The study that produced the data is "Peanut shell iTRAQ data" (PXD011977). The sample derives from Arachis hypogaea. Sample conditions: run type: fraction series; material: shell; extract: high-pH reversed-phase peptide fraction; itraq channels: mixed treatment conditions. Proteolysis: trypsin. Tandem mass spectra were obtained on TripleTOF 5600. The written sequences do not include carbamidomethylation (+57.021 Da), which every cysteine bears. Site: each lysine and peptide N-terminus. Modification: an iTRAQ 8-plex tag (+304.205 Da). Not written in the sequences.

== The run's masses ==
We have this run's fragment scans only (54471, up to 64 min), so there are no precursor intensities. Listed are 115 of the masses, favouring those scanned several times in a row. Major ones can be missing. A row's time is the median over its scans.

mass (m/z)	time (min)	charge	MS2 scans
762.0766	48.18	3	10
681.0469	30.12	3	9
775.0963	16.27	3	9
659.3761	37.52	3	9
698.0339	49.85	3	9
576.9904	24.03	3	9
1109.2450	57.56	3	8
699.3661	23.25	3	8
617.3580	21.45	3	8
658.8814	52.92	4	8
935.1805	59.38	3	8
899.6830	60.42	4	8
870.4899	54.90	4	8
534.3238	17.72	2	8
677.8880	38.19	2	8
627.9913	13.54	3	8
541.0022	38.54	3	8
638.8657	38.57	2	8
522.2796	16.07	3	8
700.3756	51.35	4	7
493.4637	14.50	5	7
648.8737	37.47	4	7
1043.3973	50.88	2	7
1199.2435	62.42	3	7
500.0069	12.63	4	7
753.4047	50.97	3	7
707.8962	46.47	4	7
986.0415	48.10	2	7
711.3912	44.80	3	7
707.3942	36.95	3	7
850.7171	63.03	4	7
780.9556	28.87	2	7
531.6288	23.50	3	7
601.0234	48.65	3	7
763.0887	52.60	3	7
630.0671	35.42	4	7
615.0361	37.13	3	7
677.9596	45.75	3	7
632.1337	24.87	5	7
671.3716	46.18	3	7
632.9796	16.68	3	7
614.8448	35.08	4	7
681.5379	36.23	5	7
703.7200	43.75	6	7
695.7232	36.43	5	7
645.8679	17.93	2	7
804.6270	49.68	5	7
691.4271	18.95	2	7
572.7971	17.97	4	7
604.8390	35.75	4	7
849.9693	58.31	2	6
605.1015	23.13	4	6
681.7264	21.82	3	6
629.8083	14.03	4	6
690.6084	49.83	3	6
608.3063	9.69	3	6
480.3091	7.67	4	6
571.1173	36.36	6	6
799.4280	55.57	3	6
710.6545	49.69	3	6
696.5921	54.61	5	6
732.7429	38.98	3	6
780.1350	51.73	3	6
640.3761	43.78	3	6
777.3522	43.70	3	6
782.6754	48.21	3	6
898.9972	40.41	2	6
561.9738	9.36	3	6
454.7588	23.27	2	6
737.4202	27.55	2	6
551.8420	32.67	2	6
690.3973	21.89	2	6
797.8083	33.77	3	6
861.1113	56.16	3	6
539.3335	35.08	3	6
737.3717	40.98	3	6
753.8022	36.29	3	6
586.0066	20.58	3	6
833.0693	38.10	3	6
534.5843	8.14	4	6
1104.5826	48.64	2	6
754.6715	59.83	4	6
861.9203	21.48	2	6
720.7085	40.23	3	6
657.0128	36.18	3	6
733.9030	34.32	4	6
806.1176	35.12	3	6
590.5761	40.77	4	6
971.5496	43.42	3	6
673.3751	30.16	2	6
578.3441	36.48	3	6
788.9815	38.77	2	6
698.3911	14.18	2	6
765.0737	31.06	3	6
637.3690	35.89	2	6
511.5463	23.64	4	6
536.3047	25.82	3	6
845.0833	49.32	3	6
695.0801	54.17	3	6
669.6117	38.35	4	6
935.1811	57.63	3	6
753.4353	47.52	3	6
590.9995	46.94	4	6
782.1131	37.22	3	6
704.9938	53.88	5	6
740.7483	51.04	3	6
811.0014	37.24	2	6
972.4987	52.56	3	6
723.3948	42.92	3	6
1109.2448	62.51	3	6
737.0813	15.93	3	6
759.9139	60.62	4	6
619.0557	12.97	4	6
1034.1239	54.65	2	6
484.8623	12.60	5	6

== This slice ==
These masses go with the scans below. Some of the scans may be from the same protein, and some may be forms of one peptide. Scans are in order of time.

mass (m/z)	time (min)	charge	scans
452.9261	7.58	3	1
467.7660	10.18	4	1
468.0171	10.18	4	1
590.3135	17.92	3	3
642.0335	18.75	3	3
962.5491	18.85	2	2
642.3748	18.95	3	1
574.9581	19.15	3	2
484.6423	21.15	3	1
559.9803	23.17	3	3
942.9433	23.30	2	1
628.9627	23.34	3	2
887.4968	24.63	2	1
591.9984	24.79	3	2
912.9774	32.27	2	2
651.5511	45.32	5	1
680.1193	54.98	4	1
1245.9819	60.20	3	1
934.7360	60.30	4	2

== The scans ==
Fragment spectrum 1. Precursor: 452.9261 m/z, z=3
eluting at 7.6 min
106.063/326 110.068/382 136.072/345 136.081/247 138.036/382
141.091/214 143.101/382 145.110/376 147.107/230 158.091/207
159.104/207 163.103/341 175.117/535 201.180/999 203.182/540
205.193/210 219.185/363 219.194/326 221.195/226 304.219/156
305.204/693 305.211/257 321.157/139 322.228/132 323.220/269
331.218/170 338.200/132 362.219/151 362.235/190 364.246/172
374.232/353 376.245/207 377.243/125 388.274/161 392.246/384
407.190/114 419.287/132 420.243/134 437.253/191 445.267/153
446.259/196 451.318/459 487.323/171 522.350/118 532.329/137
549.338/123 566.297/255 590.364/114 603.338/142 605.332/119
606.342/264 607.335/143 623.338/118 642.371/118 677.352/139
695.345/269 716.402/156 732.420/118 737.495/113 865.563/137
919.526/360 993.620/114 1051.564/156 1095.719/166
Potential peptides: {"SLREEVYR via the M+1 peak": 0.98}
Peak labels:
106.063/326[?] 110.068/382[?] 136.072/345[?] 136.081/247[?] 138.036/382[?]
141.091/214[?] 143.101/382[?] 145.110/376[?] 147.107/230[?] 158.091/207[y1-17]
159.104/207[?] 163.103/341[?] 175.117/535[y1] 201.180/999[?] 203.182/540[?]
205.193/210[?] 219.185/363[?] 219.194/326[?] 221.195/226[?] 304.219/156[?]
305.204/693[?] 305.211/257[tag ion] 321.157/139[y2-17] 322.228/132[?] 323.220/269[?]
331.218/170[b3^2] 338.200/132[?] 362.219/151[?] 362.235/190[?] 364.246/172[a1]
374.232/353[?] 376.245/207[?] 377.243/125[?] 388.274/161[?] 392.246/384[b1]
407.190/114[?] 419.287/132[?] 420.243/134[?] 437.253/191[y3] 445.267/153[?]
446.259/196[?] 451.318/459[?] 487.323/171[b2-18] 522.350/118[?] 532.329/137[?]
549.338/123[?] 566.297/255[y4] 590.364/114[?] 603.338/142[?] 605.332/119[?]
606.342/264[?] 607.335/143[?] 623.338/118[?] 642.371/118[?] 677.352/139[?]
695.345/269[y5] 716.402/156[?] 732.420/118[?] 737.495/113[?] 865.563/137[?]
919.526/360[b5] 993.620/114[?] 1051.564/156[?] 1095.719/166[?]

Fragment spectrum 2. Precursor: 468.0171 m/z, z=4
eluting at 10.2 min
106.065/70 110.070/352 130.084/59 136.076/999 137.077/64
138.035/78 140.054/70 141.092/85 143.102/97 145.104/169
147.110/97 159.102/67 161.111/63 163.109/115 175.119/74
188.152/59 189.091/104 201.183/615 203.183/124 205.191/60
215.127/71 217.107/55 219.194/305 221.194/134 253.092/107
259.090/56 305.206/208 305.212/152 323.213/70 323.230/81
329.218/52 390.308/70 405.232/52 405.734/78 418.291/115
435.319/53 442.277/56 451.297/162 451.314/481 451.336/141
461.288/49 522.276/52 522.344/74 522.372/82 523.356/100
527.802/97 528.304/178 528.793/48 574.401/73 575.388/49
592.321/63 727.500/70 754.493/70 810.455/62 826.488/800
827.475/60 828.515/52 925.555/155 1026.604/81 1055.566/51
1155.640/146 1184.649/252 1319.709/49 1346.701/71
Potential peptides: {"LRHDVEEYAK via the M+1 peak": 0.99}
Peak labels:
106.065/70[?] 110.070/352[imm. H] 130.084/59[?] 136.076/999[imm. Y] 137.077/64[imm. Y iso1]
138.035/78[?] 140.054/70[?] 141.092/85[?] 143.102/97[?] 145.104/169[?]
147.110/97[?] 159.102/67[?] 161.111/63[?] 163.109/115[?] 175.119/74[?]
188.152/59[?] 189.091/104[?] 201.183/615[?] 203.183/124[?] 205.191/60[?]
215.127/71[?] 217.107/55[?] 219.194/305[?] 221.194/134[?] 253.092/107[?]
259.090/56[?] 305.206/208[?] 305.212/152[tag ion] 323.213/70[?] 323.230/81[?]
329.218/52[?] 390.308/70[a1] 405.232/52[b4-17^2] 405.734/78[b4-17^2 iso1] 418.291/115[b1]
435.319/53[?] 442.277/56[?] 451.297/162[?] 451.314/481[y1] 451.336/141[?]
461.288/49[?] 522.276/52[?] 522.344/74[?] 522.372/82[?] 523.356/100[?]
527.802/97[b6^2] 528.304/178[b6^2 iso1] 528.793/48[?] 574.401/73[b2] 575.388/49[?]
592.321/63[b7^2] 727.500/70[?] 754.493/70[?] 810.455/62[?] 826.488/800[b4]
827.475/60[?] 828.515/52[?] 925.555/155[b5] 1026.604/81[?] 1055.566/51[?]
1155.640/146[?] 1184.649/252[?] 1319.709/49[?] 1346.701/71[b8]

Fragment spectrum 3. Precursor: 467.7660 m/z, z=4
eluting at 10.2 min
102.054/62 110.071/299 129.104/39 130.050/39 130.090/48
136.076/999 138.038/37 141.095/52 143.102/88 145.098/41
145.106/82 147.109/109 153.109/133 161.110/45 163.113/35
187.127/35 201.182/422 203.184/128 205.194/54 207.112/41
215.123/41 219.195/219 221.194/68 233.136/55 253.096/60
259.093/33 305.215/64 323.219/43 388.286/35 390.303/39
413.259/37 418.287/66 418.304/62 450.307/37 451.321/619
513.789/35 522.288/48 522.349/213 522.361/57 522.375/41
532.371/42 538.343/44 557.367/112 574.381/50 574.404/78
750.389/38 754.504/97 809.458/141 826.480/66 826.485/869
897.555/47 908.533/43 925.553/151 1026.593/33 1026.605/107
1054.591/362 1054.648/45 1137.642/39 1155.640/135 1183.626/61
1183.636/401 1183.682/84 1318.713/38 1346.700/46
Potential peptides: {"LRHDVEEYAK": 0.99}
Peak labels:
102.054/62[imm. E] 110.071/299[imm. H] 129.104/39[?] 130.050/39[?] 130.090/48[?]
136.076/999[imm. Y] 138.038/37[?] 141.095/52[?] 143.102/88[?] 145.098/41[?]
145.106/82[?] 147.109/109[?] 153.109/133[?] 161.110/45[?] 163.113/35[?]
187.127/35[?] 201.182/422[?] 203.184/128[?] 205.194/54[?] 207.112/41[?]
215.123/41[?] 219.195/219[?] 221.194/68[?] 233.136/55[?] 253.096/60[int. HD]
259.093/33[int. EE] 305.215/64[tag ion] 323.219/43[?] 388.286/35[?] 390.303/39[a1]
413.259/37[?] 418.287/66[?] 418.304/62[b1] 450.307/37[?] 451.321/619[y1]
513.789/35[?] 522.288/48[?] 522.349/213[?] 522.361/57[y2] 522.375/41[?]
532.371/42[?] 538.343/44[?] 557.367/112[b2-17] 574.381/50[?] 574.404/78[b2]
750.389/38[?] 754.504/97[?] 809.458/141[b4-17] 826.480/66[?] 826.485/869[b4]
897.555/47[a5] 908.533/43[b5-17] 925.553/151[b5] 1026.593/33[?] 1026.605/107[a6]
1054.591/362[b6] 1054.648/45[?] 1137.642/39[?] 1155.640/135[a7] 1183.626/61[?]
1183.636/401[b7] 1183.682/84[?] 1318.713/38[a8] 1346.700/46[b8]

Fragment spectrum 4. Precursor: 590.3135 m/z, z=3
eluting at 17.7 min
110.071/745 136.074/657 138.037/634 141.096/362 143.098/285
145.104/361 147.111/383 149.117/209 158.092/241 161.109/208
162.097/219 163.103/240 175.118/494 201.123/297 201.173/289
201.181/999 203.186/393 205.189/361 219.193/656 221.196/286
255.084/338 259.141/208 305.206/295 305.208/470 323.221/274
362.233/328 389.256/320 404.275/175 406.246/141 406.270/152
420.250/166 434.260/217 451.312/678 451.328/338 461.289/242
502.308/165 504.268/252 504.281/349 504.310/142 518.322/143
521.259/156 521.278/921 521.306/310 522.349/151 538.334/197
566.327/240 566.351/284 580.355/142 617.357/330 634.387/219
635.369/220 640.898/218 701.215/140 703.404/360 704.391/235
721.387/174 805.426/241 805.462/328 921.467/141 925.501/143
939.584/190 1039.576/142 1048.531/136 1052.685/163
Potential peptides: {"TDLSQDTSIDITR": 0.99}
Peak labels:
110.071/745[?] 136.074/657[?] 138.037/634[?] 141.096/362[?] 143.098/285[?]
145.104/361[?] 147.111/383[?] 149.117/209[?] 158.092/241[y1-17] 161.109/208[?]
162.097/219[?] 163.103/240[?] 175.118/494[y1] 201.123/297[?] 201.173/289[?]
201.181/999[?] 203.186/393[?] 205.189/361[?] 219.193/656[?] 221.196/286[?]
255.084/338[?] 259.141/208[y2-17] 305.206/295[?] 305.208/470[?] 323.221/274[?]
362.233/328[?] 389.256/320[y3] 404.275/175[?] 406.246/141[?] 406.270/152[?]
420.250/166[?] 434.260/217[?] 451.312/678[?] 451.328/338[?] 461.289/242[?]
502.308/165[?] 504.268/252[?] 504.281/349[y4] 504.310/142[?] 518.322/143[?]
521.259/156[?] 521.278/921[b2] 521.306/310[?] 522.349/151[?] 538.334/197[?]
566.327/240[?] 566.351/284[?] 580.355/142[?] 617.357/330[y5] 634.387/219[?]
635.369/220[?] 640.898/218[?] 701.215/140[?] 703.404/360[b4-18] 704.391/235[y6]
721.387/174[?] 805.426/241[y7] 805.462/328[?] 921.467/141[?] 925.501/143[?]
939.584/190[?] 1039.576/142[?] 1048.531/136[y9] 1052.685/163[?]

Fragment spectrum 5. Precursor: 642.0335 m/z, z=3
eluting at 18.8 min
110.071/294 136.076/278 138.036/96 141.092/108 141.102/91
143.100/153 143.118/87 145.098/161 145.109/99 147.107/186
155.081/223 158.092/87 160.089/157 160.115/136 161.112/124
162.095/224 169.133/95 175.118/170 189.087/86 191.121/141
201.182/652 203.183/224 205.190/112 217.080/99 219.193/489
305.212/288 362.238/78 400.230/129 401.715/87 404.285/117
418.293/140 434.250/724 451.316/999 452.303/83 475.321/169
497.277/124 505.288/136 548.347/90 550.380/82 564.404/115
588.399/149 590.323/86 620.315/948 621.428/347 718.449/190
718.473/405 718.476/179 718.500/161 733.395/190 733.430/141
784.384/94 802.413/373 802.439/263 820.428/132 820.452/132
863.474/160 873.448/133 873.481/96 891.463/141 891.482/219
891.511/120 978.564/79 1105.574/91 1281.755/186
Potential peptides: {"EADLSAVDTPGIK": 0.99}
Peak labels:
110.071/294[?] 136.076/278[?] 138.036/96[?] 141.092/108[?] 141.102/91[?]
143.100/153[?] 143.118/87[?] 145.098/161[?] 145.109/99[?] 147.107/186[?]
155.081/223[?] 158.092/87[?] 160.089/157[?] 160.115/136[?] 161.112/124[?]
162.095/224[?] 169.133/95[?] 175.118/170[?] 189.087/86[?] 191.121/141[?]
201.182/652[?] 203.183/224[?] 205.190/112[?] 217.080/99[?] 219.193/489[?]
305.212/288[tag ion] 362.238/78[?] 400.230/129[?] 401.715/87[?] 404.285/117[?]
418.293/140[?] 434.250/724[b1] 451.316/999[y1] 452.303/83[?] 475.321/169[?]
497.277/124[?] 505.288/136[b2] 548.347/90[?] 550.380/82[?] 564.404/115[y2]
588.399/149[?] 590.323/86[?] 620.315/948[b3] 621.428/347[y3] 718.449/190[?]
718.473/405[?] 718.476/179[y4] 718.500/161[?] 733.395/190[b4] 733.430/141[?]
784.384/94[?] 802.413/373[b5-18] 802.439/263[?] 820.428/132[b5] 820.452/132[?]
863.474/160[a6] 873.448/133[b6-18] 873.481/96[?] 891.463/141[b6] 891.482/219[?]
891.511/120[?] 978.564/79[?] 1105.574/91[b8] 1281.755/186[?]

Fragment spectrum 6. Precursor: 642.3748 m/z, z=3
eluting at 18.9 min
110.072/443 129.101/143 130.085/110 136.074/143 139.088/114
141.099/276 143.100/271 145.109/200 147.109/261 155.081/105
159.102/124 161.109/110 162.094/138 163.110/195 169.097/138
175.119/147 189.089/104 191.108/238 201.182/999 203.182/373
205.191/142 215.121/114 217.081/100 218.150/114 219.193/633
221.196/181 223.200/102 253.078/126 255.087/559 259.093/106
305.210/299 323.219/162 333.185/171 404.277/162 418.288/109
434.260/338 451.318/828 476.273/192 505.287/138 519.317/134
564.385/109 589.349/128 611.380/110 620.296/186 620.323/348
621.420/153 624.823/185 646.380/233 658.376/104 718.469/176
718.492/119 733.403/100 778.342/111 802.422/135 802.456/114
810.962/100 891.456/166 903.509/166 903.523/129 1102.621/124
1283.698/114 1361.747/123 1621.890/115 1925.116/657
Potential peptides: {"EADLSAVDTPGIK via the M+1 peak": 0.99}
Peak labels:
110.072/443[?] 129.101/143[?] 130.085/110[?] 136.074/143[?] 139.088/114[?]
141.099/276[?] 143.100/271[?] 145.109/200[?] 147.109/261[?] 155.081/105[?]
159.102/124[?] 161.109/110[?] 162.094/138[?] 163.110/195[?] 169.097/138[?]
175.119/147[?] 189.089/104[?] 191.108/238[?] 201.182/999[?] 203.182/373[?]
205.191/142[?] 215.121/114[?] 217.081/100[?] 218.150/114[?] 219.193/633[?]
221.196/181[?] 223.200/102[?] 253.078/126[?] 255.087/559[?] 259.093/106[?]
305.210/299[tag ion] 323.219/162[?] 333.185/171[?] 404.277/162[?] 418.288/109[?]
434.260/338[b1] 451.318/828[y1] 476.273/192[?] 505.287/138[b2] 519.317/134[?]
564.385/109[?] 589.349/128[?] 611.380/110[?] 620.296/186[?] 620.323/348[b3]
621.420/153[y3] 624.823/185[?] 646.380/233[?] 658.376/104[?] 718.469/176[y4]
718.492/119[?] 733.403/100[b4] 778.342/111[?] 802.422/135[b5-18] 802.456/114[?]
810.962/100[?] 891.456/166[b6] 903.509/166[?] 903.523/129[?] 1102.621/124[?]
1283.698/114[?] 1361.747/123[?] 1621.890/115[?] 1925.116/657[?]

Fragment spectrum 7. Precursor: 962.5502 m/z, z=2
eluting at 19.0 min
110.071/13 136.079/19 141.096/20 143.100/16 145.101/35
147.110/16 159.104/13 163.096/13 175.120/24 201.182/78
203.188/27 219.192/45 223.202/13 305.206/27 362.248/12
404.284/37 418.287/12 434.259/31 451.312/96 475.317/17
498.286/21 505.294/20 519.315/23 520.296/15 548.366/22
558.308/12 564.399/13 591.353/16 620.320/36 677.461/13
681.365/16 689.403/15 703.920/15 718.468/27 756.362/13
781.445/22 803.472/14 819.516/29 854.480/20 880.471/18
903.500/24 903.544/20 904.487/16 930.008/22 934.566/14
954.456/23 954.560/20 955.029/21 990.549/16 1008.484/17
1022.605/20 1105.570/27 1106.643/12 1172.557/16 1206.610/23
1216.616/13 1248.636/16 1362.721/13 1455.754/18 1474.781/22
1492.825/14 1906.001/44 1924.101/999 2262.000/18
The same neutral mass as scan 5, at another charge and at about the same time. Recurring here: scan 5's b1, b2, b3, b8, y1, y2 and y4.
Potential peptides: {"EADLSAVDTPGIK": 0.90}
Peak labels:
110.071/13[?] 136.079/19[?] 141.096/20[?] 143.100/16[?] 145.101/35[?]
147.110/16[?] 159.104/13[?] 163.096/13[?] 175.120/24[?] 201.182/78[?]
203.188/27[?] 219.192/45[?] 223.202/13[?] 305.206/27[?] 362.248/12[?]
404.284/37[?] 418.287/12[?] 434.259/31[b1] 451.312/96[y1] 475.317/17[?]
498.286/21[?] 505.294/20[b2] 519.315/23[?] 520.296/15[?] 548.366/22[?]
558.308/12[?] 564.399/13[y2] 591.353/16[?] 620.320/36[b3] 677.461/13[?]
681.365/16[?] 689.403/15[?] 703.920/15[?] 718.468/27[y4] 756.362/13[?]
781.445/22[?] 803.472/14[?] 819.516/29[y5] 854.480/20[?] 880.471/18[?]
903.500/24[?] 903.544/20[?] 904.487/16[?] 930.008/22[?] 934.566/14[y6]
954.456/23[?] 954.560/20[?] 955.029/21[?] 990.549/16[b7] 1008.484/17[?]
1022.605/20[?] 1105.570/27[b8] 1106.643/12[?] 1172.557/16[?] 1206.610/23[b9]
1216.616/13[?] 1248.636/16[?] 1362.721/13[?] 1455.754/18[b12-18] 1474.781/22[?]
1492.825/14[?] 1906.001/44[?] 1924.101/999[?] 2262.000/18[?]

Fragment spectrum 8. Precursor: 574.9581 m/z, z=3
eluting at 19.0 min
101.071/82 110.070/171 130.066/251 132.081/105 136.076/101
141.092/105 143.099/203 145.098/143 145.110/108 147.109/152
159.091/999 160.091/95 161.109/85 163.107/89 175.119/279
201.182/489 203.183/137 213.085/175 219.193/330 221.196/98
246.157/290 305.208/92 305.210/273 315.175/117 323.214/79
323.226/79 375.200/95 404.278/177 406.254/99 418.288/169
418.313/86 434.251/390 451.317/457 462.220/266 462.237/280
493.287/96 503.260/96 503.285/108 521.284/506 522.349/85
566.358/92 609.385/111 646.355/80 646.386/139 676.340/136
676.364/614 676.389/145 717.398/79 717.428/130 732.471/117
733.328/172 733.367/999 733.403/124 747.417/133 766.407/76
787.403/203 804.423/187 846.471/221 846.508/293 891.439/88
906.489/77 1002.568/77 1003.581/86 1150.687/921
Potential peptides: {"ESPDWQTLSEAR": 0.99}
Peak labels:
101.071/82[imm. Q] 110.070/171[?] 130.066/251[?] 132.081/105[?] 136.076/101[?]
141.092/105[?] 143.099/203[?] 145.098/143[?] 145.110/108[?] 147.109/152[?]
159.091/999[imm. W] 160.091/95[?] 161.109/85[?] 163.107/89[?] 175.119/279[y1]
201.182/489[?] 203.183/137[?] 213.085/175[?] 219.193/330[?] 221.196/98[?]
246.157/290[y2] 305.208/92[?] 305.210/273[tag ion] 315.175/117[?] 323.214/79[?]
323.226/79[?] 375.200/95[y3] 404.278/177[?] 406.254/99[a1] 418.288/169[?]
418.313/86[?] 434.251/390[b1] 451.317/457[?] 462.220/266[?] 462.237/280[y4]
493.287/96[a2] 503.260/96[?] 503.285/108[b2-18] 521.284/506[b2] 522.349/85[?]
566.358/92[?] 609.385/111[?] 646.355/80[?] 646.386/139[?] 676.340/136[?]
676.364/614[y6] 676.389/145[?] 717.398/79[?] 717.428/130[?] 732.471/117[?]
733.328/172[?] 733.367/999[b4] 733.403/124[?] 747.417/133[?] 766.407/76[?]
787.403/203[y7-17] 804.423/187[y7] 846.471/221[?] 846.508/293[?] 891.439/88[?]
906.489/77[?] 1002.568/77[?] 1003.581/86[?] 1150.687/921[?]

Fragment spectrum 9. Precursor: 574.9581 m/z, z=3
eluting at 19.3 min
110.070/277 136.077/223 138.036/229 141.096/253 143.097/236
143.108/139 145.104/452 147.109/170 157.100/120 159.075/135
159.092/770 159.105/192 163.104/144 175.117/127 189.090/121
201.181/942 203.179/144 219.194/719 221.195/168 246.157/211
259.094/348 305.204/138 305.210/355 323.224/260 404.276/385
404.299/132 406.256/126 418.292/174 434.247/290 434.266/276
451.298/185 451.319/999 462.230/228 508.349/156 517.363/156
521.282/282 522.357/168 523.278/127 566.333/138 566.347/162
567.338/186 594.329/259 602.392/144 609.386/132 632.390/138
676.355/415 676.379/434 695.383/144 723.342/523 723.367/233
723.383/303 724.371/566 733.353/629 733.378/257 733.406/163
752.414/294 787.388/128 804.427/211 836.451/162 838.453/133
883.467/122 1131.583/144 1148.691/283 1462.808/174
Same precursor as scan 8 and at about the same time. Recurring here: that scan's b1, b2, b4, y1, y2, y4, y6 and y7.
Potential peptides: {"ESPDWQTLSEAR": 0.99}
Peak labels:
110.070/277[?] 136.077/223[?] 138.036/229[?] 141.096/253[?] 143.097/236[?]
143.108/139[?] 145.104/452[?] 147.109/170[?] 157.100/120[?] 159.075/135[?]
159.092/770[imm. W] 159.105/192[?] 163.104/144[?] 175.117/127[y1] 189.090/121[?]
201.181/942[?] 203.179/144[?] 219.194/719[?] 221.195/168[?] 246.157/211[y2]
259.094/348[?] 305.204/138[?] 305.210/355[tag ion] 323.224/260[?] 404.276/385[?]
404.299/132[?] 406.256/126[a1] 418.292/174[?] 434.247/290[b1] 434.266/276[?]
451.298/185[?] 451.319/999[?] 462.230/228[y4] 508.349/156[?] 517.363/156[?]
521.282/282[b2] 522.357/168[?] 523.278/127[?] 566.333/138[?] 566.347/162[?]
567.338/186[?] 594.329/259[?] 602.392/144[?] 609.386/132[?] 632.390/138[?]
676.355/415[y6] 676.379/434[?] 695.383/144[?] 723.342/523[?] 723.367/233[?]
723.383/303[?] 724.371/566[?] 733.353/629[?] 733.378/257[b4] 733.406/163[?]
752.414/294[?] 787.388/128[y7-17] 804.427/211[y7] 836.451/162[?] 838.453/133[?]
883.467/122[?] 1131.583/144[?] 1148.691/283[?] 1462.808/174[?]

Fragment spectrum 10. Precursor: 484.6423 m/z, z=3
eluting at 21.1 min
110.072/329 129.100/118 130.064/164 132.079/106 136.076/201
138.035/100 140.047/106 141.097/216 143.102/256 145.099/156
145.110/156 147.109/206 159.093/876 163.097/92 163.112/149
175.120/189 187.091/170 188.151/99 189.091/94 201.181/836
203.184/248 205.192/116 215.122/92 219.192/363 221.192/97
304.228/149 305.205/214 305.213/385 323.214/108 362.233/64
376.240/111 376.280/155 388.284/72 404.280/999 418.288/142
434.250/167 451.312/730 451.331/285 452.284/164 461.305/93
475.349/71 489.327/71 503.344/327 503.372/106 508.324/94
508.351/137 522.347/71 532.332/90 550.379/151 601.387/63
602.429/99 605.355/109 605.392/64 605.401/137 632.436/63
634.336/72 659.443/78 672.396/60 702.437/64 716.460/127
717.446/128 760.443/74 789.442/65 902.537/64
Potential peptides: {"VVVGGWVK": 0.99}
Peak labels:
110.072/329[?] 129.100/118[?] 130.064/164[?] 132.079/106[?] 136.076/201[?]
138.035/100[?] 140.047/106[?] 141.097/216[?] 143.102/256[?] 145.099/156[?]
145.110/156[?] 147.109/206[?] 159.093/876[imm. W] 163.097/92[?] 163.112/149[?]
175.120/189[?] 187.091/170[?] 188.151/99[?] 189.091/94[?] 201.181/836[?]
203.184/248[?] 205.192/116[?] 215.122/92[?] 219.192/363[?] 221.192/97[?]
304.228/149[?] 305.205/214[?] 305.213/385[tag ion] 323.214/108[?] 362.233/64[?]
376.240/111[?] 376.280/155[a1] 388.284/72[?] 404.280/999[b1] 418.288/142[?]
434.250/167[?] 451.312/730[y1] 451.331/285[?] 452.284/164[?] 461.305/93[?]
475.349/71[a2] 489.327/71[?] 503.344/327[b2] 503.372/106[?] 508.324/94[?]
508.351/137[?] 522.347/71[?] 532.332/90[?] 550.379/151[y2] 601.387/63[?]
602.429/99[b3] 605.355/109[?] 605.392/64[?] 605.401/137[?] 632.436/63[?]
634.336/72[?] 659.443/78[b4] 672.396/60[?] 702.437/64[?] 716.460/127[b5]
717.446/128[?] 760.443/74[?] 789.442/65[?] 902.537/64[b6]

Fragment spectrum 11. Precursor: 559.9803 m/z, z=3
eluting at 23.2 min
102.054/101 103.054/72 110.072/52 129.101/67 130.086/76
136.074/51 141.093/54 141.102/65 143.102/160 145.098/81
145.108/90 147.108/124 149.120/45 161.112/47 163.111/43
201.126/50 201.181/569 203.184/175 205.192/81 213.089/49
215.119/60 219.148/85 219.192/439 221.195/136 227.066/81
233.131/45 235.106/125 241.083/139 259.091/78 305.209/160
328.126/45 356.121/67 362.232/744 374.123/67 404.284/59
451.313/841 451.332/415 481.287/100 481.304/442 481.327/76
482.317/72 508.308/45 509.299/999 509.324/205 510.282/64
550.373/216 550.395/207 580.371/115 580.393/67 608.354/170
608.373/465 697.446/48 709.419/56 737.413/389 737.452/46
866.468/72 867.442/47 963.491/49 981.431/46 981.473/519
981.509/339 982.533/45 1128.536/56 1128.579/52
Potential peptides: {"GFVEEDFVK": 0.99}
Peak labels:
102.054/101[imm. E] 103.054/72[?] 110.072/52[?] 129.101/67[?] 130.086/76[?]
136.074/51[?] 141.093/54[?] 141.102/65[?] 143.102/160[?] 145.098/81[?]
145.108/90[?] 147.108/124[?] 149.120/45[?] 161.112/47[?] 163.111/43[?]
201.126/50[?] 201.181/569[?] 203.184/175[?] 205.192/81[?] 213.089/49[?]
215.119/60[?] 219.148/85[?] 219.192/439[?] 221.195/136[?] 227.066/81[?]
233.131/45[?] 235.106/125[?] 241.083/139[?] 259.091/78[int. EE] 305.209/160[tag ion]
328.126/45[?] 356.121/67[?] 362.232/744[b1] 374.123/67[?] 404.284/59[?]
451.313/841[y1] 451.332/415[?] 481.287/100[?] 481.304/442[a2] 481.327/76[?]
482.317/72[?] 508.308/45[?] 509.299/999[b2] 509.324/205[?] 510.282/64[?]
550.373/216[?] 550.395/207[y2] 580.371/115[a3] 580.393/67[?] 608.354/170[?]
608.373/465[b3] 697.446/48[y3] 709.419/56[a4] 737.413/389[b4] 737.452/46[?]
866.468/72[b5] 867.442/47[?] 963.491/49[b6-18] 981.431/46[?] 981.473/519[b6]
981.509/339[?] 982.533/45[?] 1128.536/56[b7] 1128.579/52[?]

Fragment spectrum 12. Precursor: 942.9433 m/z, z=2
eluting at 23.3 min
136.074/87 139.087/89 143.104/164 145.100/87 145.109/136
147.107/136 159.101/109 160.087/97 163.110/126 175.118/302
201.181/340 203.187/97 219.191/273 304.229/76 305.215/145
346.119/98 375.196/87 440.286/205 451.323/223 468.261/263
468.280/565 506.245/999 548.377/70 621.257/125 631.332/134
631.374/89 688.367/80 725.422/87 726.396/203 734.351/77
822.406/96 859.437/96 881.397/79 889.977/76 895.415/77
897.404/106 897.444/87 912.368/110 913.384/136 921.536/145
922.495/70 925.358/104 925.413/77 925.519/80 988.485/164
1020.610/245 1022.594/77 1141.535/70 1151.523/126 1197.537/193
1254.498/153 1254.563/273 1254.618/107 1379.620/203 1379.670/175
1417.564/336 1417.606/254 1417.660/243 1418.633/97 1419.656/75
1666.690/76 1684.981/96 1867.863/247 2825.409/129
Potential peptides: {"YYGGNEYIDMAER": 0.99}
Peak labels:
136.074/87[imm. Y] 139.087/89[?] 143.104/164[?] 145.100/87[?] 145.109/136[?]
147.107/136[?] 159.101/109[?] 160.087/97[?] 163.110/126[?] 175.118/302[y1]
201.181/340[?] 203.187/97[?] 219.191/273[?] 304.229/76[?] 305.215/145[tag ion]
346.119/98[?] 375.196/87[y3] 440.286/205[a1] 451.323/223[?] 468.261/263[?]
468.280/565[b1] 506.245/999[y4] 548.377/70[?] 621.257/125[y5] 631.332/134[b2]
631.374/89[?] 688.367/80[b3] 725.422/87[?] 726.396/203[?] 734.351/77[y6]
822.406/96[?] 859.437/96[b5] 881.397/79[?] 889.977/76[?] 895.415/77[?]
897.404/106[y7] 897.444/87[?] 912.368/110[?] 913.384/136[?] 921.536/145[?]
922.495/70[?] 925.358/104[?] 925.413/77[?] 925.519/80[?] 988.485/164[b6]
1020.610/245[?] 1022.594/77[?] 1141.535/70[?] 1151.523/126[b7] 1197.537/193[y10]
1254.498/153[?] 1254.563/273[y11] 1254.618/107[?] 1379.620/203[b9] 1379.670/175[?]
1417.564/336[?] 1417.606/254[y12] 1417.660/243[?] 1418.633/97[?] 1419.656/75[?]
1666.690/76[?] 1684.981/96[?] 1867.863/247[?] 2825.409/129[?]

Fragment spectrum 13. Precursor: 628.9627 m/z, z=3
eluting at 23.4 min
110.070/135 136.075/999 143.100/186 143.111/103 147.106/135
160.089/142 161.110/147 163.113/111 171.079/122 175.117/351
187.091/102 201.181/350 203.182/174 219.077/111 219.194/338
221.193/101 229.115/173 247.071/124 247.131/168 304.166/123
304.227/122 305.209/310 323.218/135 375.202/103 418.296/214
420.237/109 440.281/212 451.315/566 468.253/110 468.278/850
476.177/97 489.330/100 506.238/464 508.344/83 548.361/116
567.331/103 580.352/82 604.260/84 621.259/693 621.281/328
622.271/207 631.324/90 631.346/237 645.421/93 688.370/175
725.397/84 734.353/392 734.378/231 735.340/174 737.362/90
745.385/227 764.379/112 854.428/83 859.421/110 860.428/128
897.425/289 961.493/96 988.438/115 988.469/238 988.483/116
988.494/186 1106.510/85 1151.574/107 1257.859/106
The same neutral mass as scan 12, in a different charge state and at about the same time. The peaks in common include that scan's b5, b6, y1, y3, y4, y5, y6 and y7.
Potential peptides: {"YYGGNEYIDMAER": 0.99}
Peak labels:
110.070/135[?] 136.075/999[imm. Y] 143.100/186[?] 143.111/103[?] 147.106/135[?]
160.089/142[?] 161.110/147[?] 163.113/111[?] 171.079/122[?] 175.117/351[y1]
187.091/102[?] 201.181/350[?] 203.182/174[?] 219.077/111[?] 219.194/338[?]
221.193/101[?] 229.115/173[?] 247.071/124[?] 247.131/168[?] 304.166/123[y2]
304.227/122[?] 305.209/310[?] 323.218/135[?] 375.202/103[y3] 418.296/214[?]
420.237/109[?] 440.281/212[a1] 451.315/566[?] 468.253/110[?] 468.278/850[b1]
476.177/97[?] 489.330/100[?] 506.238/464[y4] 508.344/83[?] 548.361/116[?]
567.331/103[?] 580.352/82[?] 604.260/84[?] 621.259/693[y5] 621.281/328[?]
622.271/207[?] 631.324/90[?] 631.346/237[b2] 645.421/93[?] 688.370/175[b3]
725.397/84[?] 734.353/392[y6] 734.378/231[?] 735.340/174[?] 737.362/90[?]
745.385/227[b4] 764.379/112[?] 854.428/83[?] 859.421/110[b5] 860.428/128[?]
897.425/289[y7] 961.493/96[?] 988.438/115[?] 988.469/238[b6] 988.483/116[?]
988.494/186[?] 1106.510/85[?] 1151.574/107[?] 1257.859/106[?]

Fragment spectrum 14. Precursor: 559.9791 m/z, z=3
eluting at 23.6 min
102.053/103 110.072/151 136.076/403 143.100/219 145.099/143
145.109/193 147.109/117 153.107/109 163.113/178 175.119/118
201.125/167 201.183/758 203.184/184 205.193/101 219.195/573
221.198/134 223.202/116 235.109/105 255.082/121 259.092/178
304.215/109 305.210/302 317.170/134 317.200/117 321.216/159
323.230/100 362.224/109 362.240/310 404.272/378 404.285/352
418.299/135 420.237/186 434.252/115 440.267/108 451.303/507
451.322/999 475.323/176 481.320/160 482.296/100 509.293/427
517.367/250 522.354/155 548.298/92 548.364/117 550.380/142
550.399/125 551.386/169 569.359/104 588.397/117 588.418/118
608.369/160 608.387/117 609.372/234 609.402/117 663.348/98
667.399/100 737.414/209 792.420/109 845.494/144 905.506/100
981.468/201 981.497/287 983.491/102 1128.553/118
The same precursor as scan 11 and at about the same time. Recurring here: that scan's b1, b2, b3, b4, b7 and y1.
Potential peptides: {"GFVEEDFVK": 0.99}
Peak labels:
102.053/103[?] 110.072/151[?] 136.076/403[?] 143.100/219[?] 145.099/143[?]
145.109/193[?] 147.109/117[?] 153.107/109[?] 163.113/178[?] 175.119/118[?]
201.125/167[?] 201.183/758[?] 203.184/184[?] 205.193/101[?] 219.195/573[?]
221.198/134[?] 223.202/116[?] 235.109/105[?] 255.082/121[?] 259.092/178[?]
304.215/109[?] 305.210/302[tag ion] 317.170/134[?] 317.200/117[?] 321.216/159[?]
323.230/100[?] 362.224/109[?] 362.240/310[b1] 404.272/378[?] 404.285/352[?]
418.299/135[?] 420.237/186[?] 434.252/115[?] 440.267/108[?] 451.303/507[?]
451.322/999[y1] 475.323/176[?] 481.320/160[?] 482.296/100[?] 509.293/427[b2]
517.367/250[?] 522.354/155[?] 548.298/92[?] 548.364/117[?] 550.380/142[y2]
550.399/125[?] 551.386/169[?] 569.359/104[?] 588.397/117[?] 588.418/118[?]
608.369/160[b3] 608.387/117[?] 609.372/234[?] 609.402/117[?] 663.348/98[?]
667.399/100[?] 737.414/209[b4] 792.420/109[?] 845.494/144[?] 905.506/100[?]
981.468/201[?] 981.497/287[b6] 983.491/102[?] 1128.553/118[b7]

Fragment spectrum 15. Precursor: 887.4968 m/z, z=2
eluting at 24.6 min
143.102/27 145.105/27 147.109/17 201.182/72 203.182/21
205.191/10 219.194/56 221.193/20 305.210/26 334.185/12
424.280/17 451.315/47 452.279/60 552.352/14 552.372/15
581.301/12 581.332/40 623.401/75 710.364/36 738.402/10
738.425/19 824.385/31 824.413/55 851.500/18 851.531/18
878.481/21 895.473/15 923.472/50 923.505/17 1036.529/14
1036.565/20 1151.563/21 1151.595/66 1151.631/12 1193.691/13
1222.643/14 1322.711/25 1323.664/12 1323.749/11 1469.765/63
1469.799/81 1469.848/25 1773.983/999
Potential peptides: {"FEENVLDATK": 0.99}
Peak labels:
143.102/27[?] 145.105/27[?] 147.109/17[?] 201.182/72[?] 203.182/21[?]
205.191/10[?] 219.194/56[?] 221.193/20[?] 305.210/26[tag ion] 334.185/12[?]
424.280/17[a1] 451.315/47[y1] 452.279/60[b1] 552.352/14[?] 552.372/15[y2]
581.301/12[?] 581.332/40[b2] 623.401/75[y3] 710.364/36[b3] 738.402/10[?]
738.425/19[y4] 824.385/31[?] 824.413/55[b4] 851.500/18[y5] 851.531/18[?]
878.481/21[prec-18^2] 895.473/15[?] 923.472/50[b5] 923.505/17[?] 1036.529/14[?]
1036.565/20[b6] 1151.563/21[?] 1151.595/66[b7] 1151.631/12[?] 1193.691/13[y8]
1222.643/14[b8] 1322.711/25[y9] 1323.664/12[b9] 1323.749/11[?] 1469.765/63[?]
1469.799/81[?] 1469.848/25[?] 1773.983/999[prec]

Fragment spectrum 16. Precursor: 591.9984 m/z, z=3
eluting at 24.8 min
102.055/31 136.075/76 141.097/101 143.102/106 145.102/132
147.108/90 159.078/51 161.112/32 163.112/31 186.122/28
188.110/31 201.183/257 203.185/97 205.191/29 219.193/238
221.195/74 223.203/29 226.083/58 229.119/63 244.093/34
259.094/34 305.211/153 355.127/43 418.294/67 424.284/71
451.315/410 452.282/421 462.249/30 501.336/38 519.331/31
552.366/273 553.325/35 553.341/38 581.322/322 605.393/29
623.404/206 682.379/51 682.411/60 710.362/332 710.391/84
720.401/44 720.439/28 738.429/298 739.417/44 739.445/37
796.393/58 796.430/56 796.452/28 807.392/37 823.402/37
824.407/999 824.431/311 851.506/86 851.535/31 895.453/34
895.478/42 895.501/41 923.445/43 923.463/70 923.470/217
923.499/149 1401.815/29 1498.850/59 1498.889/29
Same neutral mass as scan 15, at another charge and at about the same time. The peaks in common include scan 15's b3, b4, b5, y1, y2, y3, y4 and y5.
Potential peptides: {"FEENVLDATK": 0.99}
Peak labels:
102.055/31[imm. E] 136.075/76[?] 141.097/101[?] 143.102/106[?] 145.102/132[?]
147.108/90[?] 159.078/51[?] 161.112/32[?] 163.112/31[?] 186.122/28[?]
188.110/31[?] 201.183/257[?] 203.185/97[?] 205.191/29[?] 219.193/238[?]
221.195/74[?] 223.203/29[?] 226.083/58[int. EN-18] 229.119/63[int. LD] 244.093/34[int. EN]
259.094/34[int. EE] 305.211/153[tag ion] 355.127/43[?] 418.294/67[?] 424.284/71[a1]
451.315/410[y1] 452.282/421[b1] 462.249/30[?] 501.336/38[?] 519.331/31[?]
552.366/273[y2] 553.325/35[a2] 553.341/38[?] 581.322/322[b2] 605.393/29[y3-18]
623.404/206[y3] 682.379/51[a3] 682.411/60[?] 710.362/332[b3] 710.391/84[?]
720.401/44[?] 720.439/28[?] 738.429/298[y4] 739.417/44[?] 739.445/37[?]
796.393/58[?] 796.430/56[?] 796.452/28[?] 807.392/37[b4-17] 823.402/37[?]
824.407/999[b4] 824.431/311[?] 851.506/86[y5] 851.535/31[?] 895.453/34[?]
895.478/42[a5] 895.501/41[?] 923.445/43[?] 923.463/70[?] 923.470/217[b5]
923.499/149[?] 1401.815/29[?] 1498.850/59[?] 1498.889/29[?]

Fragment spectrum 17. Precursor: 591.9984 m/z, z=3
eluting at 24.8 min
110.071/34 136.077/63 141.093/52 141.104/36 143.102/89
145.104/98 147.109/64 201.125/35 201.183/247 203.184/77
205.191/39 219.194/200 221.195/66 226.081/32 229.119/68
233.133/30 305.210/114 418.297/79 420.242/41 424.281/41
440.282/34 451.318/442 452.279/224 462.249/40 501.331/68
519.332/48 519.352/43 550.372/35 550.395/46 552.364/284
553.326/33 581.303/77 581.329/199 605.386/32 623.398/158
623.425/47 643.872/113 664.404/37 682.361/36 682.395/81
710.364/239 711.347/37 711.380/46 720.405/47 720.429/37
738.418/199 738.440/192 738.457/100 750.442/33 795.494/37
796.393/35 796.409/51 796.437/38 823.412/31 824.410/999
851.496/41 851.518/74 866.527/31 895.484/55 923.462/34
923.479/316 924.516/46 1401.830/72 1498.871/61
Same precursor as scan 16 and at about the same time. The peaks in common include that scan's b3, b4, b5, y1, y2, y3, y4 and y5.
Potential peptides: {"FEENVLDATK": 0.99}
Peak labels:
110.071/34[?] 136.077/63[?] 141.093/52[?] 141.104/36[?] 143.102/89[?]
145.104/98[?] 147.109/64[?] 201.125/35[int. LD-28] 201.183/247[?] 203.184/77[?]
205.191/39[?] 219.194/200[?] 221.195/66[?] 226.081/32[?] 229.119/68[int. LD]
233.133/30[?] 305.210/114[?] 418.297/79[?] 420.242/41[?] 424.281/41[a1]
440.282/34[?] 451.318/442[y1] 452.279/224[b1] 462.249/40[?] 501.331/68[?]
519.332/48[?] 519.352/43[?] 550.372/35[?] 550.395/46[?] 552.364/284[y2]
553.326/33[a2] 581.303/77[?] 581.329/199[b2] 605.386/32[y3-18] 623.398/158[y3]
623.425/47[?] 643.872/113[?] 664.404/37[?] 682.361/36[a3] 682.395/81[?]
710.364/239[b3] 711.347/37[?] 711.380/46[?] 720.405/47[?] 720.429/37[y4-18]
738.418/199[?] 738.440/192[y4] 738.457/100[?] 750.442/33[?] 795.494/37[?]
796.393/35[?] 796.409/51[a4] 796.437/38[?] 823.412/31[?] 824.410/999[b4]
851.496/41[?] 851.518/74[y5] 866.527/31[?] 895.484/55[a5] 923.462/34[?]
923.479/316[b5] 924.516/46[?] 1401.830/72[?] 1498.871/61[?]

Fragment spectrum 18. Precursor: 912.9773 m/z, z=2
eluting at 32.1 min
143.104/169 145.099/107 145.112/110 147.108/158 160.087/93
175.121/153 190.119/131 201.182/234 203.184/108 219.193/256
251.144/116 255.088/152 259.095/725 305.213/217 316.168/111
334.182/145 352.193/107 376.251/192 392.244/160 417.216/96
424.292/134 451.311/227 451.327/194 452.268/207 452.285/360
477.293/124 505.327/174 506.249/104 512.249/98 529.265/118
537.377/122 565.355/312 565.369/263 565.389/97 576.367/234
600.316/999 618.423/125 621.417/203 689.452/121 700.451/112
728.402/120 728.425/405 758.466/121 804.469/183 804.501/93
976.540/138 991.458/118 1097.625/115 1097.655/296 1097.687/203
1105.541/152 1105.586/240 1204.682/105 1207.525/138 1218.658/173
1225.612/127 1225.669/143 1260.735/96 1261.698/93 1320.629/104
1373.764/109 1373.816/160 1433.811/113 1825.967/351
Potential peptides: {"SLLSEFEDAPQER": 0.99}
Peak labels:
143.104/169[?] 145.099/107[?] 145.112/110[?] 147.108/158[?] 160.087/93[?]
175.121/153[y1] 190.119/131[?] 201.182/234[?] 203.184/108[?] 219.193/256[?]
251.144/116[?] 255.088/152[?] 259.095/725[?] 305.213/217[tag ion] 316.168/111[?]
334.182/145[?] 352.193/107[?] 376.251/192[?] 392.244/160[b1] 417.216/96[?]
424.292/134[?] 451.311/227[?] 451.327/194[?] 452.268/207[?] 452.285/360[?]
477.293/124[?] 505.327/174[b2] 506.249/104[?] 512.249/98[y4-17] 529.265/118[y4]
537.377/122[?] 565.355/312[?] 565.369/263[?] 565.389/97[?] 576.367/234[?]
600.316/999[y5] 618.423/125[b3] 621.417/203[?] 689.452/121[?] 700.451/112[?]
728.402/120[?] 728.425/405[?] 758.466/121[?] 804.469/183[?] 804.501/93[?]
976.540/138[?] 991.458/118[y8] 1097.625/115[?] 1097.655/296[?] 1097.687/203[?]
1105.541/152[?] 1105.586/240[?] 1204.682/105[?] 1207.525/138[y10] 1218.658/173[?]
1225.612/127[b8] 1225.669/143[?] 1260.735/96[?] 1261.698/93[?] 1320.629/104[y11]
1373.764/109[?] 1373.816/160[?] 1433.811/113[?] 1825.967/351[?]

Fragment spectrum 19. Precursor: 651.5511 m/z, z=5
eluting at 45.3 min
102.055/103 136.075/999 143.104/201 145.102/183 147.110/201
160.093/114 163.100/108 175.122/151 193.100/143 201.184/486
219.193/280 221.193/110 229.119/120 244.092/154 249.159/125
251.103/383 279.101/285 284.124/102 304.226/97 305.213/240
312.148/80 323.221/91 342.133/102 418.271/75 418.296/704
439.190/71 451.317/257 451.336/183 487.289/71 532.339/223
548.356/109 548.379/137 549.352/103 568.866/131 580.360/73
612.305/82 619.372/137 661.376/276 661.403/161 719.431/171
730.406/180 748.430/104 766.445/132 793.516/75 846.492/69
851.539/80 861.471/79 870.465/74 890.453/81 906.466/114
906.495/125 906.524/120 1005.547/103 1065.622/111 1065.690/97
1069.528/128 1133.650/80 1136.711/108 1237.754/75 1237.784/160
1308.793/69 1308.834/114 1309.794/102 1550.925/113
Potential peptides: {"LNESTGYIDYDQLEATATLFRPK": 0.99}
Peak labels:
102.055/103[imm. E] 136.075/999[imm. Y] 143.104/201[?] 145.102/183[?] 147.110/201[?]
160.093/114[?] 163.100/108[?] 175.122/151[?] 193.100/143[?] 201.184/486[?]
219.193/280[?] 221.193/110[?] 229.119/120[?] 244.092/154[?] 249.159/125[?]
251.103/383[?] 279.101/285[?] 284.124/102[?] 304.226/97[?] 305.213/240[tag ion]
312.148/80[?] 323.221/91[?] 342.133/102[?] 418.271/75[?] 418.296/704[b1]
439.190/71[?] 451.317/257[y1] 451.336/183[?] 487.289/71[?] 532.339/223[b2]
548.356/109[?] 548.379/137[y2] 549.352/103[?] 568.866/131[y7^2] 580.360/73[?]
612.305/82[?] 619.372/137[y8^2] 661.376/276[b3] 661.403/161[?] 719.431/171[y10^2]
730.406/180[b4-18] 748.430/104[?] 766.445/132[?] 793.516/75[?] 846.492/69[?]
851.539/80[y4] 861.471/79[?] 870.465/74[?] 890.453/81[?] 906.466/114[?]
906.495/125[b6] 906.524/120[?] 1005.547/103[?] 1065.622/111[?] 1065.690/97[y6]
1069.528/128[b7] 1133.650/80[?] 1136.711/108[y7] 1237.754/75[y8] 1237.784/160[?]
1308.793/69[y9] 1308.834/114[?] 1309.794/102[y9 iso1] 1550.925/113[y11]

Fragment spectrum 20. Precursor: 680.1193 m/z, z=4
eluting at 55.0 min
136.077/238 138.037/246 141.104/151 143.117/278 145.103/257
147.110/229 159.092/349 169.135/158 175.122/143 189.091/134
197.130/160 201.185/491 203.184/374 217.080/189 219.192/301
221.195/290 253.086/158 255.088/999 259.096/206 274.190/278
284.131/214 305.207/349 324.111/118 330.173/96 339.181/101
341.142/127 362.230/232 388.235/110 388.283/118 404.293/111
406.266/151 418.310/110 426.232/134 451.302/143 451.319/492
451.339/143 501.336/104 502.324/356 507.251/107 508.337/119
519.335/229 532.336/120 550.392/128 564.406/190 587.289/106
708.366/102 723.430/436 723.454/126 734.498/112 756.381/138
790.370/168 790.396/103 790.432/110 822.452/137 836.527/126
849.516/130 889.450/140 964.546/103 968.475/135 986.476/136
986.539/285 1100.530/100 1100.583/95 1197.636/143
Potential peptides: {"TLFGIEIEPADGLAPVWNTDVR": 0.90}
Peak labels:
136.077/238[?] 138.037/246[?] 141.104/151[?] 143.117/278[?] 145.103/257[?]
147.110/229[?] 159.092/349[imm. W] 169.135/158[?] 175.122/143[y1] 189.091/134[?]
197.130/160[?] 201.185/491[?] 203.184/374[?] 217.080/189[?] 219.192/301[?]
221.195/290[?] 253.086/158[?] 255.088/999[?] 259.096/206[?] 274.190/278[y2]
284.131/214[?] 305.207/349[?] 324.111/118[?] 330.173/96[?] 339.181/101[?]
341.142/127[?] 362.230/232[?] 388.235/110[?] 388.283/118[?] 404.293/111[?]
406.266/151[b1] 418.310/110[?] 426.232/134[?] 451.302/143[?] 451.319/492[?]
451.339/143[?] 501.336/104[b2-18] 502.324/356[?] 507.251/107[?] 508.337/119[?]
519.335/229[b2] 532.336/120[?] 550.392/128[?] 564.406/190[?] 587.289/106[y5-17]
708.366/102[?] 723.430/436[b4] 723.454/126[?] 734.498/112[?] 756.381/138[?]
790.370/168[?] 790.396/103[y6] 790.432/110[?] 822.452/137[?] 836.527/126[b5]
849.516/130[?] 889.450/140[y7] 964.546/103[?] 968.475/135[?] 986.476/136[?]
986.539/285[?] 1100.530/100[?] 1100.583/95[?] 1197.636/143[?]

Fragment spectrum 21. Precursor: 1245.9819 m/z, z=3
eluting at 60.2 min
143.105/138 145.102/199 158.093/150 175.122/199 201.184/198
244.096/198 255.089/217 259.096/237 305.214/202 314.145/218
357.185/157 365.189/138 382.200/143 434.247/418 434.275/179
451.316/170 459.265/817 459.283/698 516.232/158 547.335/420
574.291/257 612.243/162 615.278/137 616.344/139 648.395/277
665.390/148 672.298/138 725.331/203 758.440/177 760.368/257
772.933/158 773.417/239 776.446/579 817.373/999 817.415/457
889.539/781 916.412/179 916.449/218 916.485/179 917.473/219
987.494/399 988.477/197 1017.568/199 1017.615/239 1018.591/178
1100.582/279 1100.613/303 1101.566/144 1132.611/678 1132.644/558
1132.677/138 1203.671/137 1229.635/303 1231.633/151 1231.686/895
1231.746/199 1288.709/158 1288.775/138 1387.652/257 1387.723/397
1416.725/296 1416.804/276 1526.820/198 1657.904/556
Potential peptides: {"ELTQLQDVGQQLALAFSSDGTELAVGGEDGNLR": 0.99}
Peak labels:
143.105/138[?] 145.102/199[?] 158.093/150[y1-17] 175.122/199[y1] 201.184/198[?]
244.096/198[?] 255.089/217[?] 259.096/237[?] 305.214/202[tag ion] 314.145/218[int. GQQ]
357.185/157[?] 365.189/138[?] 382.200/143[?] 434.247/418[b1] 434.275/179[?]
451.316/170[?] 459.265/817[y4] 459.283/698[?] 516.232/158[?] 547.335/420[b2]
574.291/257[y5] 612.243/162[?] 615.278/137[?] 616.344/139[?] 648.395/277[b3]
665.390/148[?] 672.298/138[?] 725.331/203[?] 758.440/177[b4-18] 760.368/257[y7]
772.933/158[?] 773.417/239[?] 776.446/579[b4] 817.373/999[y8] 817.415/457[?]
889.539/781[b5] 916.412/179[?] 916.449/218[y9] 916.485/179[?] 917.473/219[?]
987.494/399[y10] 988.477/197[?] 1017.568/199[b6] 1017.615/239[?] 1018.591/178[?]
1100.582/279[y11] 1100.613/303[?] 1101.566/144[?] 1132.611/678[b7] 1132.644/558[?]
1132.677/138[?] 1203.671/137[?] 1229.635/303[y12] 1231.633/151[?] 1231.686/895[b8]
1231.746/199[?] 1288.709/158[b9] 1288.775/138[?] 1387.652/257[?] 1387.723/397[?]
1416.725/296[?] 1416.804/276[?] 1526.820/198[b11-18] 1657.904/556[b12]

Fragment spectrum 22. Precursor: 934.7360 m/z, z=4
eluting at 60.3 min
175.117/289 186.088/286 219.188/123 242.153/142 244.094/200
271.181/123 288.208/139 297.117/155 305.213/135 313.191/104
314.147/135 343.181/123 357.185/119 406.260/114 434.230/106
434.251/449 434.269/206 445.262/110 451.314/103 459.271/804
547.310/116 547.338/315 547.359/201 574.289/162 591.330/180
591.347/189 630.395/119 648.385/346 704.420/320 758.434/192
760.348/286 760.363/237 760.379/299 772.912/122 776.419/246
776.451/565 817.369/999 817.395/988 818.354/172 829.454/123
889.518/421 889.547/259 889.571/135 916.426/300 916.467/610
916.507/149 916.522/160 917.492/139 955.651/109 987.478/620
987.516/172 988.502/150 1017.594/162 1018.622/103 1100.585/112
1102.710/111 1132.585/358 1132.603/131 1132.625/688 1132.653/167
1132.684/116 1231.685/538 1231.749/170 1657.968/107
Same neutral mass as scan 21, at another charge and at about the same time. The peaks in common include that scan's b8, y1, y4, y5, y7, y8, y10 and y11.
Potential peptides: {"ELTQLQDVGQQLALAFSSDGTELAVGGEDGNLR": 0.99}
Peak labels:
175.117/289[y1] 186.088/286[int. GQ] 219.188/123[?] 242.153/142[?] 244.094/200[int. QD]
271.181/123[y2-17] 288.208/139[y2] 297.117/155[?] 305.213/135[tag ion] 313.191/104[?]
314.147/135[int. GQQ] 343.181/123[?] 357.185/119[?] 406.260/114[a1] 434.230/106[?]
434.251/449[b1] 434.269/206[?] 445.262/110[?] 451.314/103[?] 459.271/804[y4]
547.310/116[?] 547.338/315[b2] 547.359/201[?] 574.289/162[y5] 591.330/180[?]
591.347/189[?] 630.395/119[?] 648.385/346[b3] 704.420/320[?] 758.434/192[b4-18]
760.348/286[?] 760.363/237[y7] 760.379/299[?] 772.912/122[?] 776.419/246[?]
776.451/565[b4] 817.369/999[y8] 817.395/988[?] 818.354/172[?] 829.454/123[?]
889.518/421[b5] 889.547/259[?] 889.571/135[?] 916.426/300[?] 916.467/610[?]
916.507/149[?] 916.522/160[?] 917.492/139[?] 955.651/109[?] 987.478/620[y10]
987.516/172[?] 988.502/150[?] 1017.594/162[b6] 1018.622/103[?] 1100.585/112[y11]
1102.710/111[?] 1132.585/358[?] 1132.603/131[?] 1132.625/688[b7] 1132.653/167[?]
1132.684/116[?] 1231.685/538[b8] 1231.749/170[?] 1657.968/107[?]

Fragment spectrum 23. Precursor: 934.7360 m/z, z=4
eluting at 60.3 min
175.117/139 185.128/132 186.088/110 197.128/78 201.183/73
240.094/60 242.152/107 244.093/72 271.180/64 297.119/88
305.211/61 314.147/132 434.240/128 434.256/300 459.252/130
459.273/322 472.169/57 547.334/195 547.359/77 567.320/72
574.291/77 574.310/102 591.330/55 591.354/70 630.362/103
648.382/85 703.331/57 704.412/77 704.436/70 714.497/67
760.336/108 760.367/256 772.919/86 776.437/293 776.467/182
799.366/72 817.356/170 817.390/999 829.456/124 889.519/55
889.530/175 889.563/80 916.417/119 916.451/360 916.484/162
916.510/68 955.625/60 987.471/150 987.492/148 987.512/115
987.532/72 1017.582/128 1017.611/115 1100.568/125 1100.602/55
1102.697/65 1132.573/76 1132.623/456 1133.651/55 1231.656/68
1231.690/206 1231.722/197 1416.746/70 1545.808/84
The same precursor as scan 22 and at about the same time. The peaks in common include scan 22's b7, b8, y1, y4, y5, y7, y10 and y11.
Potential peptides: {"ELTQLQDVGQQLALAFSSDGTELAVGGEDGNLR": 0.99}
Peak labels:
175.117/139[y1] 185.128/132[int. LA] 186.088/110[int. GQ] 197.128/78[?] 201.183/73[?]
240.094/60[?] 242.152/107[int. QL] 244.093/72[int. QD] 271.180/64[y2-17] 297.119/88[?]
305.211/61[tag ion] 314.147/132[int. GQQ] 434.240/128[?] 434.256/300[b1] 459.252/130[?]
459.273/322[y4] 472.169/57[?] 547.334/195[b2] 547.359/77[?] 567.320/72[?]
574.291/77[y5] 574.310/102[?] 591.330/55[?] 591.354/70[?] 630.362/103[?]
648.382/85[b3] 703.331/57[y6] 704.412/77[?] 704.436/70[?] 714.497/67[?]
760.336/108[?] 760.367/256[y7] 772.919/86[?] 776.437/293[b4] 776.467/182[?]
799.366/72[y8-18] 817.356/170[?] 817.390/999[y8] 829.456/124[?] 889.519/55[?]
889.530/175[b5] 889.563/80[?] 916.417/119[?] 916.451/360[y9] 916.484/162[?]
916.510/68[?] 955.625/60[?] 987.471/150[?] 987.492/148[y10] 987.512/115[?]
987.532/72[?] 1017.582/128[b6] 1017.611/115[?] 1100.568/125[y11] 1100.602/55[?]
1102.697/65[?] 1132.573/76[?] 1132.623/456[b7] 1133.651/55[?] 1231.656/68[?]
1231.690/206[b8] 1231.722/197[?] 1416.746/70[b10] 1545.808/84[?]

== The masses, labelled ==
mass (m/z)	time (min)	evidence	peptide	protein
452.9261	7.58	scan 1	SLREEVYR via the M+1 peak	Serine hydroxymethyltransferase (A0A444WW04)
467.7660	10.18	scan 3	LRHDVEEYAK	Serine hydroxymethyltransferase (A0A444WW04)
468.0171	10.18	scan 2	LRHDVEEYAK via the M+1 peak	Serine hydroxymethyltransferase (A0A444WW04)
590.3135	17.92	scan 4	TDLSQDTSIDITR	Uncharacterized protein (A0A445DCW0)
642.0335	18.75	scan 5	EADLSAVDTPGIK	Uncharacterized protein (A0A445DCW0)
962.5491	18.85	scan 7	EADLSAVDTPGIK	Uncharacterized protein (A0A445DCW0)
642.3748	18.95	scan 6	EADLSAVDTPGIK via the M+1 peak	Uncharacterized protein (A0A445DCW0)
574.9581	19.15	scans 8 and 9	ESPDWQTLSEAR	Serine hydroxymethyltransferase (A0A444WW04)
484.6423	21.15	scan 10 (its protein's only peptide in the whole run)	VVVGGWVK	Asparagine--tRNA ligase, cytoplasmic (A0A444XDN2) (rests on one peptide)
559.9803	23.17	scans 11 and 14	GFVEEDFVK	Serine hydroxymethyltransferase (A0A444WW04)
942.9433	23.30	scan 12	YYGGNEYIDMAER	a variant or close relative of Serine hydroxymethyltransferase (A0A444WW04)
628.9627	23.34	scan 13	YYGGNEYIDMAER	a variant or close relative of Serine hydroxymethyltransferase (A0A444WW04)
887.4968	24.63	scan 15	FEENVLDATK	Serine hydroxymethyltransferase (A0A444WW04)
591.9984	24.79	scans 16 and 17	FEENVLDATK	Serine hydroxymethyltransferase (A0A444WW04)
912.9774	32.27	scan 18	SLLSEFEDAPQER	Uncharacterized protein (A0A445DCW0)
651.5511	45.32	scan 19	LNESTGYIDYDQLEATATLFRPK	Serine hydroxymethyltransferase (A0A444WW04)
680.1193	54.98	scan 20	TLFGIEIEPADGLAPVWNTDVR	Serine hydroxymethyltransferase (A0A444WW04)
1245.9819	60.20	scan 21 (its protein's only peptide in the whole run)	ELTQLQDVGQQLALAFSSDGTELAVGGEDGNLR	Uncharacterized protein (A0A445DH35) (rests on one peptide)
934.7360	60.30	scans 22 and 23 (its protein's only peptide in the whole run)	ELTQLQDVGQQLALAFSSDGTELAVGGEDGNLR	Uncharacterized protein (A0A445DH35) (rests on one peptide)

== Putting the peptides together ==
- Scans 1, 2, 3, 8, 9, 11, 12, 13, 14, 15, 16, 17, 19 and 20: 8 peptides of Serine hydroxymethyltransferase (Ahy_Scaffold1g107467, A0A444WW04) or of its close relatives.
- Scans 4, 5, 6, 7 and 18: 3 peptides of Uncharacterized protein (Ahy_A04g018106, A0A445DCW0). These scans cover residues 51-63, 357-369 and 792-804 of its 1033 residues.